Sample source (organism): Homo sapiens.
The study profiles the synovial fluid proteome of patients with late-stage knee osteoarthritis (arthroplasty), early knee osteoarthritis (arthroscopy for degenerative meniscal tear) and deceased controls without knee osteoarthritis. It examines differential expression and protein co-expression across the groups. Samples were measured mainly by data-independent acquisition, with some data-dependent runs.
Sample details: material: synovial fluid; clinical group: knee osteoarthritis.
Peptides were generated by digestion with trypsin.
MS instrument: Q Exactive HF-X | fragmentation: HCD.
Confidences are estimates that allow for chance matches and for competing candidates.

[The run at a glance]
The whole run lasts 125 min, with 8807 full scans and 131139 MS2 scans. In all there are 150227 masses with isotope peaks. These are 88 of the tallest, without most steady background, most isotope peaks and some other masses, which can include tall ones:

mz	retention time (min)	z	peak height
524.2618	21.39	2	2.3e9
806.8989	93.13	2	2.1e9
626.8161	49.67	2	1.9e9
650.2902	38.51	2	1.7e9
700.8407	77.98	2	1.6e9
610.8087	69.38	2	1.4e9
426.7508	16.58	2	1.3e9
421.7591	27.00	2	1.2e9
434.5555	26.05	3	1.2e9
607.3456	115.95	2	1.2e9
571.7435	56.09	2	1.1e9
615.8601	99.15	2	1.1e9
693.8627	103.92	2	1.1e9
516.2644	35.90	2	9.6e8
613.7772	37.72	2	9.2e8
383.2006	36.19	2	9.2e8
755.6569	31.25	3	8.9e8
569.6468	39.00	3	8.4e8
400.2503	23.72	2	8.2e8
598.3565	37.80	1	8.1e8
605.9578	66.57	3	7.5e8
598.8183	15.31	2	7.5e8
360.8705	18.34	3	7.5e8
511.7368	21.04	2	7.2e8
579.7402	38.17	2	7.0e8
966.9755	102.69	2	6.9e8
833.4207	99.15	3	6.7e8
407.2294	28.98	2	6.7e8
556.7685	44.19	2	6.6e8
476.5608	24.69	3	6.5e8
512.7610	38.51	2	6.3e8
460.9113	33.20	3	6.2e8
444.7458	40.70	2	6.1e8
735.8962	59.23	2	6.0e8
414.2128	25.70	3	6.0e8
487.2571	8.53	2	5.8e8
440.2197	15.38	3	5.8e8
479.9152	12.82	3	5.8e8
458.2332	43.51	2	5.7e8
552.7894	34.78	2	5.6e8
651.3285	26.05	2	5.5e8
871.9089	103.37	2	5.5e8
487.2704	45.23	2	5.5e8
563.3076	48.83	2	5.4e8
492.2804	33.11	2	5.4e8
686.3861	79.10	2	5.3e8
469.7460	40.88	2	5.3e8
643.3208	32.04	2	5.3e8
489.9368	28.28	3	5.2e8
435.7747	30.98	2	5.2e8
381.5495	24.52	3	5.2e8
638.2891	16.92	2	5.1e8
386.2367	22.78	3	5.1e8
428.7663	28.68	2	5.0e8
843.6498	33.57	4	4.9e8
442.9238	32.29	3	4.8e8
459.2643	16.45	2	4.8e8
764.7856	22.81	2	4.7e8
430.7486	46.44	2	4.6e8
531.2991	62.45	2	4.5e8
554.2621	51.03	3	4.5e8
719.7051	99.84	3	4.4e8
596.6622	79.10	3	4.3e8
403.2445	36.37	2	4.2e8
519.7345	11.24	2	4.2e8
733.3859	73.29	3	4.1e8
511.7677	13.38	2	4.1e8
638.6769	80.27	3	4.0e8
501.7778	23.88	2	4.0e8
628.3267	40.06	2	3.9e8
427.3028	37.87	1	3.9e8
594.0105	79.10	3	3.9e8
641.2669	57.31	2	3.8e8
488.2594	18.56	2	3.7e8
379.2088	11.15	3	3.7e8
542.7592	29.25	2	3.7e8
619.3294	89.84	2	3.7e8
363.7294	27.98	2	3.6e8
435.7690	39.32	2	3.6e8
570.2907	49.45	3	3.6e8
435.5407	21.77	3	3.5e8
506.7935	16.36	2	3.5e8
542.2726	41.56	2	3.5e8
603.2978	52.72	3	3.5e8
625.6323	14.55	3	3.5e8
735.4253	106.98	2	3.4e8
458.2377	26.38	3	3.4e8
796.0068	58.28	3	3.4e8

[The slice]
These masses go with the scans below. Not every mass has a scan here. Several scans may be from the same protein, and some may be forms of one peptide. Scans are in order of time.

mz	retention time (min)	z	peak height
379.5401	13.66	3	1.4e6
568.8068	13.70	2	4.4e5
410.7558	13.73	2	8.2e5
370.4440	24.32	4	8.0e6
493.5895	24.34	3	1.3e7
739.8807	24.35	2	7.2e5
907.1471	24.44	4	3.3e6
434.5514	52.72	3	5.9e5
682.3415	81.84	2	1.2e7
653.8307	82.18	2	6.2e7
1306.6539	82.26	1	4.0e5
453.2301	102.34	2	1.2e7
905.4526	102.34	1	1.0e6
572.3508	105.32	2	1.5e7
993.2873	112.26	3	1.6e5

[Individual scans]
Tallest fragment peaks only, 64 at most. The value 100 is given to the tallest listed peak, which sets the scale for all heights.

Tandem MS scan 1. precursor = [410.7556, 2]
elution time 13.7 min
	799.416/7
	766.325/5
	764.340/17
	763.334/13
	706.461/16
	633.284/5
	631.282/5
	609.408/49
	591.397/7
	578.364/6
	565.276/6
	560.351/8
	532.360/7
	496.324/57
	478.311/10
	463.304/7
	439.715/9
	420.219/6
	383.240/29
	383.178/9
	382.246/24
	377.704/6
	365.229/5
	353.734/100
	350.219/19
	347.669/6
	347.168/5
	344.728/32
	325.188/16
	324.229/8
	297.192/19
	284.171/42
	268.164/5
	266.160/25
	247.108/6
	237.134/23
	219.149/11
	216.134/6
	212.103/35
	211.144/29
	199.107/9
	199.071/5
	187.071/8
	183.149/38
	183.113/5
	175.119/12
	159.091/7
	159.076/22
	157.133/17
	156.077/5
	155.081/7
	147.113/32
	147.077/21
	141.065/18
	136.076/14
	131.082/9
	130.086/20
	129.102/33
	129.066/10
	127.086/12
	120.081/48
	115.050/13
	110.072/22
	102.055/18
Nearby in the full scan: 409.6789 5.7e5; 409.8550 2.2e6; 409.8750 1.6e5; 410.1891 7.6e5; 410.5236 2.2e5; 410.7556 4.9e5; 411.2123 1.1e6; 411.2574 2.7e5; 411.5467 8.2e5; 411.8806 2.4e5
Assignments: {"110.072": "immonium H", "115.050": "b2", "127.086": "internal-GP-CO", "129.102": "y1-H2O", "130.086": "y1-NH3", "147.113": "y1", "155.081": "internal-GP", "183.149": "internal-PL-CO", "211.144": "internal-PL", "212.103": "b3", "237.134": "internal-VH", "266.160": "y2-H2O", "268.164": "internal-GPL", "284.171": "y2", "297.192": "a4", "324.229": "internal-PLI", "325.188": "b4", "350.219": "internal-IVH", "353.734": "y6^2+", "365.229": "y3-H2O", "382.246": "y7^2+", "383.240": "y3", "463.304": "internal-LIVH", "478.311": "y4-H2O", "496.324": "y4", "609.408": "y5", "706.461": "y6"}
What it could be:
  GGPLIVHK (99%)

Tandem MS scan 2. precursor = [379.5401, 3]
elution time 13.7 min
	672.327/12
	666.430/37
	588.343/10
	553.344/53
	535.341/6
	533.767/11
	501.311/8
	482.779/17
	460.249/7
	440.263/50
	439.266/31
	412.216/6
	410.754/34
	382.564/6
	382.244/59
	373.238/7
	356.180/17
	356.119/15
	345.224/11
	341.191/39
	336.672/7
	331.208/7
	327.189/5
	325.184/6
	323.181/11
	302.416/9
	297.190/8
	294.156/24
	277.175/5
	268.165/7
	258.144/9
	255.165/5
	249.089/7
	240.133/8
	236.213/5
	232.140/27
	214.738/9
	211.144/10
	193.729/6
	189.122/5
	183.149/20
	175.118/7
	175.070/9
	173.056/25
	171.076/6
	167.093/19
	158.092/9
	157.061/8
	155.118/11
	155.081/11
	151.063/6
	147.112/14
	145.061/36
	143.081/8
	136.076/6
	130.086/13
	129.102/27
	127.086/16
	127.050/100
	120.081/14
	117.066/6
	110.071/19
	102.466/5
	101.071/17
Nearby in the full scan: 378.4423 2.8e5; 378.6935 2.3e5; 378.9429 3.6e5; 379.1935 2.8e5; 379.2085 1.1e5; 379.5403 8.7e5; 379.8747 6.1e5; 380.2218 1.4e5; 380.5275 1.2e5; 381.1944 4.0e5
Assignments: {"110.071": "immonium H", "127.086": "internal-GP-CO", "129.102": "y1-H2O", "130.086": "y1-NH3", "145.061": "a2", "147.112": "y1", "155.081": "internal-GP", "173.056": "b2", "183.149": "internal-PL-CO", "211.144": "internal-PL", "268.165": "internal-GPL", "277.175": "y4^2+", "294.156": "internal-VH[Carbamidomethyl]", "323.181": "y2-H2O", "325.184": "internal-GGPL", "341.191": "y2", "356.119": "b5-H2O", "382.244": "y6^2+", "410.754": "y7^2+", "439.266": "y8^2+", "440.263": "y3", "482.779": "y9^2+", "553.344": "y4", "666.430": "y5"}
What it could be:
  GDSGGPLIVH[Carbamidomethyl]K (90%)

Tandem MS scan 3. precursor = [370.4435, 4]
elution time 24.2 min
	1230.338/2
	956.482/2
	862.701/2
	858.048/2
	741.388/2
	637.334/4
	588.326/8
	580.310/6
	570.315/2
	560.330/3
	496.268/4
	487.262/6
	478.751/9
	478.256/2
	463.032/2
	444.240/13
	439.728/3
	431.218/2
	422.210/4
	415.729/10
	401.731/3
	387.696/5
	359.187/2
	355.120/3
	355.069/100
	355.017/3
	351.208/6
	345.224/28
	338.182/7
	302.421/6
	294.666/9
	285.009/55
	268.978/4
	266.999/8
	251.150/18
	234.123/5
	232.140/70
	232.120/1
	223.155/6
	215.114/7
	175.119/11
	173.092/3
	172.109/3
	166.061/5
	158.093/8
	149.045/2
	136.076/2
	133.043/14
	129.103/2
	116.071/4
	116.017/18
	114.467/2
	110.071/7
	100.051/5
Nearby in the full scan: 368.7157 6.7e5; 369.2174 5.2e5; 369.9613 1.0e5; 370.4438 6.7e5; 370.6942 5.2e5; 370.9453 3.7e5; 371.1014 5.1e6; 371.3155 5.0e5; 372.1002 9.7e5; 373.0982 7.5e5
Assignments: {"110.071": "immonium H", "133.043": "immonium C(cam)", "158.093": "y1-NH3", "175.119": "y1", "215.114": "y2-NH3", "223.155": "a2", "232.140": "y2", "251.150": "b2", "294.666": "b5^2+", "338.182": "b3", "345.224": "y3", "351.208": "b6^2+", "415.729": "b7^2+", "444.240": "b8^2+", "478.751": "b9-H2O^2+", "560.330": "a5", "570.315": "b5-H2O", "588.326": "b5"}
What it could be:
  LHSLHLEGSC[Carbamidomethyl]LGR (99%)

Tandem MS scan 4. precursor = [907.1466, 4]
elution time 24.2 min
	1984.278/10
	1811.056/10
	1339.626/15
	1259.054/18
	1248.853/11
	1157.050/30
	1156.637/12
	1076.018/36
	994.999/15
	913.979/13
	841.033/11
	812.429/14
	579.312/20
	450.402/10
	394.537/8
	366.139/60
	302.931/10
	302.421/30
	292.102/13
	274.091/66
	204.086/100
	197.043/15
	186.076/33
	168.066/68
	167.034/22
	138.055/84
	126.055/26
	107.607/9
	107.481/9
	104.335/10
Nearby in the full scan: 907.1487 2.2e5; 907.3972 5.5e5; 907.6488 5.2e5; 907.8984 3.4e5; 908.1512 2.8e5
Assignments: no assignments
What it could be: none found

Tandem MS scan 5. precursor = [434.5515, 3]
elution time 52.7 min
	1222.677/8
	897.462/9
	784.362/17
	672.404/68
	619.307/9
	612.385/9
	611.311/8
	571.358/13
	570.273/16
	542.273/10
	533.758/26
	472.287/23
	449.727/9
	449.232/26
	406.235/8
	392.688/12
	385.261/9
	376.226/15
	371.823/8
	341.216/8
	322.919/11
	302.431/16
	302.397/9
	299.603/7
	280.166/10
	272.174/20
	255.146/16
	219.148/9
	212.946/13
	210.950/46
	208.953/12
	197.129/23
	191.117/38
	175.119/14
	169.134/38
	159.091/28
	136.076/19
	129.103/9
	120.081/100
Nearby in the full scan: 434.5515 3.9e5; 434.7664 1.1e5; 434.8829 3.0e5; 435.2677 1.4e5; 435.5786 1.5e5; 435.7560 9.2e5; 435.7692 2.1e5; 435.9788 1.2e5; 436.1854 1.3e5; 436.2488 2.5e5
Assignments: {"120.081": "immonium F", "159.091": "immonium W", "175.119": "y1", "191.117": "a2", "392.688": "y6^2+", "449.232": "y7^2+", "533.758": "y8-NH3^2+", "542.273": "y8^2+", "570.273": "y4", "784.362": "y6", "897.462": "y7"}
What it could be:
  AFWLDVSH[Carbamidomethyl]NR (70%)
  something else (30%)

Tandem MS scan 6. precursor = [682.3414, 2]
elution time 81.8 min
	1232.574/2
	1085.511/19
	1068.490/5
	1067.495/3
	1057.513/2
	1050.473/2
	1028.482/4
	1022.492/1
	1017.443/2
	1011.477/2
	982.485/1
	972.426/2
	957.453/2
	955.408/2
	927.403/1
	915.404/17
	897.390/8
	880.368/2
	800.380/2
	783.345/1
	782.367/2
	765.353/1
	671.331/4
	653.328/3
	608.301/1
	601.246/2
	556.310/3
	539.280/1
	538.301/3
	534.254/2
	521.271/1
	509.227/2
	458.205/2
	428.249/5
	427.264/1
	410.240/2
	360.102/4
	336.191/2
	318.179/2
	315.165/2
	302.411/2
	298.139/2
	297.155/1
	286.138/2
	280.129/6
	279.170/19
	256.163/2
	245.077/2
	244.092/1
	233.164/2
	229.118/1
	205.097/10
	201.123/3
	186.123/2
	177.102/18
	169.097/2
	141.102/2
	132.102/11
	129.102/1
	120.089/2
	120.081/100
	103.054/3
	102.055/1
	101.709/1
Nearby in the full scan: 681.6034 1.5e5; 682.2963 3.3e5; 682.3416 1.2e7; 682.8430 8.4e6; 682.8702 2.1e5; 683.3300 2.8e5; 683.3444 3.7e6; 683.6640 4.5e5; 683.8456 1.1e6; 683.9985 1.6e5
Assignments: {"102.055": "a1", "120.081": "immonium F", "132.102": "y1", "177.102": "internal-GF-CO", "201.123": "internal-DL-CO", "205.097": "internal-GF", "229.118": "internal-DL", "244.092": "internal-QD", "245.077": "internal-DE", "279.170": "y2", "286.138": "internal-DLG", "297.155": "b2-H2O", "298.139": "b2-NH3", "315.165": "b2", "318.179": "y3-H2O", "336.191": "y3", "360.102": "internal-DED", "410.240": "b3-H2O", "427.264": "internal-K[Carbamidomethyl]LQ", "428.249": "b3", "458.205": "b7^2+", "534.254": "b9-H2O^2+", "538.301": "b4-H2O", "539.280": "b4-NH3", "556.310": "b4", "653.328": "b5-H2O", "671.331": "b5", "782.367": "b6-H2O", "783.345": "b6-NH3", "800.380": "b6", "897.390": "b7-H2O", "915.404": "b7", "1028.482": "b8", "1057.513": "a9", "1067.495": "b9-H2O", "1068.490": "b9-NH3", "1085.511": "b9", "1232.574": "b10"}
What it could be:
  EK[Carbamidomethyl]LQDEDLGFL (60%)
  [Carbamidomethyl]-EKLQDEDLGFL (10%)
  something else (30%)
Same sequence; the site is what is uncertain.

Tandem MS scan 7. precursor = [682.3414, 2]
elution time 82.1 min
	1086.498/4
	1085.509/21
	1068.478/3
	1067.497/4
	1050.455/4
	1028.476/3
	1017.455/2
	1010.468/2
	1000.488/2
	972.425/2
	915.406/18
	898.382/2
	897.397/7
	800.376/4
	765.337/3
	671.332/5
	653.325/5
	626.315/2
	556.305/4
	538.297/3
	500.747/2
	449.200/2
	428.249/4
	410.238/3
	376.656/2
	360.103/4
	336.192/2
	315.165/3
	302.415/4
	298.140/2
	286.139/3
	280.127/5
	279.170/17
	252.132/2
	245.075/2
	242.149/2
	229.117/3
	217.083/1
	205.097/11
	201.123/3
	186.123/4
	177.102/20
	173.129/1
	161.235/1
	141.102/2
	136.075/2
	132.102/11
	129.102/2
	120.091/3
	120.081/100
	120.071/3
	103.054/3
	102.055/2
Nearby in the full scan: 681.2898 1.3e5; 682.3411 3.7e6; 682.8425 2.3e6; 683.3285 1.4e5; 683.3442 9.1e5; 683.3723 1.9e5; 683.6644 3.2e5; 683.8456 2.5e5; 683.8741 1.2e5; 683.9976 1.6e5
Assignments: {"102.055": "a1", "120.081": "immonium F", "132.102": "y1", "177.102": "internal-GF-CO", "201.123": "internal-DL-CO", "205.097": "internal-GF", "217.083": "internal-DE-CO", "229.117": "internal-DL", "242.149": "internal-LQ", "245.075": "internal-DE", "279.170": "y2", "286.139": "internal-DLG", "298.140": "b2-NH3", "315.165": "b2", "336.192": "y3", "360.103": "internal-DED", "410.238": "b3-H2O", "428.249": "b3", "449.200": "b7-H2O^2+", "538.297": "b4-H2O", "556.305": "b4", "653.325": "b5-H2O", "671.332": "b5", "800.376": "b6", "897.397": "b7-H2O", "898.382": "b7-NH3", "915.406": "b7", "1000.488": "a8", "1010.468": "b8-H2O", "1028.476": "b8", "1067.497": "b9-H2O", "1068.478": "b9-NH3", "1085.509": "b9"}
What it could be:
  EK[Carbamidomethyl]LQDEDLGFL (55%)
  [Carbamidomethyl]-EKLQDEDLGFL (15%)
  E[Carbamidomethyl]KLQDEDLGFL (5%)
  something else (25%)
Same sequence; the site is what is uncertain.

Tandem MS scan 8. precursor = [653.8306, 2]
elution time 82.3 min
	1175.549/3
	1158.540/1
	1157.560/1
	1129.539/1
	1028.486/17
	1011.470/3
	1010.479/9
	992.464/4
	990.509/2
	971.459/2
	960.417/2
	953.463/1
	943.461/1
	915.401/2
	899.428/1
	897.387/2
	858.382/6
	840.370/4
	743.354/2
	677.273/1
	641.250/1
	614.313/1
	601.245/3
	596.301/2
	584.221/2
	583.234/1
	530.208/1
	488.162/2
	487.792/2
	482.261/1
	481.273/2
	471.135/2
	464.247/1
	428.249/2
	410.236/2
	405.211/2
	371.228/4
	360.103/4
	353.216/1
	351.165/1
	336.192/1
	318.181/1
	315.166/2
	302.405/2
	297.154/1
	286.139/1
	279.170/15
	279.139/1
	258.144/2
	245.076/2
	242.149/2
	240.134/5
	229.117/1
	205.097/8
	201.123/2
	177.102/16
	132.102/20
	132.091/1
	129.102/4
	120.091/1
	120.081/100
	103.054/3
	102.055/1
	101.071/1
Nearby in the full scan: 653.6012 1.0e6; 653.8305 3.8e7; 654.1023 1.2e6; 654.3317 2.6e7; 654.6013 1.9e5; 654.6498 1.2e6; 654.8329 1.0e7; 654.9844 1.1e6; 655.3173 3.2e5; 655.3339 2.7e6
Assignments: {"101.071": "immonium Q", "102.055": "a1", "120.081": "immonium F", "132.102": "y1", "177.102": "internal-GF-CO", "201.123": "internal-DL-CO", "205.097": "internal-GF", "229.117": "internal-DL", "240.134": "b2-H2O", "242.149": "internal-LQ", "245.076": "internal-DE", "258.144": "b2", "279.170": "y2", "286.139": "internal-DLG", "318.181": "y3-H2O", "336.192": "y3", "353.216": "b3-H2O", "360.103": "internal-DED", "371.228": "b3", "481.273": "b4-H2O", "482.261": "b4-NH3", "488.162": "internal-QDED", "596.301": "b5-H2O", "614.313": "b5", "743.354": "b6", "840.370": "b7-H2O", "858.382": "b7", "953.463": "b8-H2O", "971.459": "b8", "1010.479": "b9-H2O", "1011.470": "b9-NH3", "1028.486": "b9", "1158.540": "b10-NH3", "1175.549": "b10"}
What it could be:
  EKLQDEDLGFL (99%)

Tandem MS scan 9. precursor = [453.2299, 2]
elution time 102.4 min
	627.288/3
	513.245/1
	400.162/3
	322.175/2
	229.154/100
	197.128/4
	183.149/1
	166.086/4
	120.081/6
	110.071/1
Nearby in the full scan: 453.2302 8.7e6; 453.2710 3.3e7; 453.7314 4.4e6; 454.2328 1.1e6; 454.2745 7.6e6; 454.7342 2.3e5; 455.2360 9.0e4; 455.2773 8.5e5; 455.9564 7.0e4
Assignments: {"110.071": "immonium H", "120.081": "immonium F", "166.086": "y1", "400.162": "b3", "513.245": "b4", "627.288": "b5"}
What it could be:
  DFHINLF (95%)

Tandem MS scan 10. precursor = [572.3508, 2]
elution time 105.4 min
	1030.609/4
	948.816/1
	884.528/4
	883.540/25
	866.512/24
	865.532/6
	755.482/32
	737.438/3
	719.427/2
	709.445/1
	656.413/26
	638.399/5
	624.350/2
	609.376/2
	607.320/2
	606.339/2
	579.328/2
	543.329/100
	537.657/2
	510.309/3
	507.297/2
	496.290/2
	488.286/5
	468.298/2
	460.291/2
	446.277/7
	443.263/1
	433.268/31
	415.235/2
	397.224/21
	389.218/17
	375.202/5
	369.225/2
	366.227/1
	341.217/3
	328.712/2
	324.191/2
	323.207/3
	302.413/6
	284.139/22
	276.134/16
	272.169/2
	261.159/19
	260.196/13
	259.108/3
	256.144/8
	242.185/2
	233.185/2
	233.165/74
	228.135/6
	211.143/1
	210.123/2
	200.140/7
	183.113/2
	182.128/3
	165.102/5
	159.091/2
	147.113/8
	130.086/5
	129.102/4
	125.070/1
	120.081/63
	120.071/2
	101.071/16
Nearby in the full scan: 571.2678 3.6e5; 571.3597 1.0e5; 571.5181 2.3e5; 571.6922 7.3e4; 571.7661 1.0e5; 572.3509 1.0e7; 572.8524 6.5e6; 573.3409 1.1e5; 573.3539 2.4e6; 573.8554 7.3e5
Assignments: {"101.071": "immonium Q", "120.081": "immonium F", "129.102": "y1-H2O", "130.086": "y1-NH3", "147.113": "y1", "159.091": "immonium W", "200.140": "internal-QV-CO", "211.143": "internal-LP", "228.135": "internal-QV", "233.165": "a2", "242.185": "y2-H2O", "256.144": "internal-PW-CO", "260.196": "y2", "261.159": "b2", "272.169": "y4^2+", "276.134": "internal-FQ", "284.139": "internal-PW", "328.712": "y5^2+", "341.217": "internal-QVL", "375.202": "internal-FQV", "389.218": "b3", "397.224": "internal-LPW", "446.277": "y3", "460.291": "a4", "488.286": "b4", "496.290": "internal-VLPW", "507.297": "y8-NH3^2+", "510.309": "internal-LPWL", "543.329": "y4", "656.413": "y5", "755.482": "y6", "866.512": "y7-NH3", "883.540": "y7", "1030.609": "y8"}
What it could be:
  LFQVLPWLK (99%)

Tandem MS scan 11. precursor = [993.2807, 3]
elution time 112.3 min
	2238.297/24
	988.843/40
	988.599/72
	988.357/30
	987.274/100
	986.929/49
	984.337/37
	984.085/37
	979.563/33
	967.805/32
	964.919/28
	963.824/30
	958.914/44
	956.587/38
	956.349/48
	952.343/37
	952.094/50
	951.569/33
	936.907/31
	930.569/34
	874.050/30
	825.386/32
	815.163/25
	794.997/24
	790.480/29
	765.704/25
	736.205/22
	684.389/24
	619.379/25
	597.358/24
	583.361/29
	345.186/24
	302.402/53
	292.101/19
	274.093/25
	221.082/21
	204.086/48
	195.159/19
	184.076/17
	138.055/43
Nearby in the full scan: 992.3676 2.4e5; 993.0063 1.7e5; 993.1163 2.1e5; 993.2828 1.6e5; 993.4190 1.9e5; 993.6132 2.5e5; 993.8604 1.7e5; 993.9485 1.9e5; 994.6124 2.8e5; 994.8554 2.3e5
Assignments: no assignments
What it could be: no confident match

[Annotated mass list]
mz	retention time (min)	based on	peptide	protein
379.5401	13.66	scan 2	GDSGGPLIVH[Carbamidomethyl]K	CFB
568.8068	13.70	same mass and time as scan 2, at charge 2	GDSGGPLIVH[Carbamidomethyl]K	CFB
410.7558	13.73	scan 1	GGPLIVHK	CFB
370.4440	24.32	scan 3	LHSLHLEGSC[Carbamidomethyl]LGR	IGFALS
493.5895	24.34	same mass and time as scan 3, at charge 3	LHSLHLEGSC[Carbamidomethyl]LGR	IGFALS
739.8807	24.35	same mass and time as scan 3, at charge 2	LHSLHLEGSC[Carbamidomethyl]LGR	IGFALS
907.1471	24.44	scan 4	unknown	-
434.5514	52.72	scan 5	AFWLDVSH[Carbamidomethyl]NR (uncertain)	IGFALS, if the peptide is right
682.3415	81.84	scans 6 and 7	EK[Carbamidomethyl]LQDEDLGFL (uncertain)	CFB, if the peptide is right
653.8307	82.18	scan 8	EKLQDEDLGFL	CFB
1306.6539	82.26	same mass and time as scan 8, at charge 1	EKLQDEDLGFL	CFB
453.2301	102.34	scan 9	DFHINLF	CFB (or a close relative)
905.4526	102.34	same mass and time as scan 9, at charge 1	DFHINLF	CFB (or a close relative)
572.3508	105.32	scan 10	LFQVLPWLK	CFB
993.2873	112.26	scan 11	unknown	-

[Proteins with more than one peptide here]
- Scans 1, 2, 8, 9 and 10: 5 peptides of Complement factor B (CFB, P00751). These scans cover residues 697-707 and 740-764 of its 764 residues. 1 of the peptides could also come from a close relative. Scans 6 and 7 may belong here too.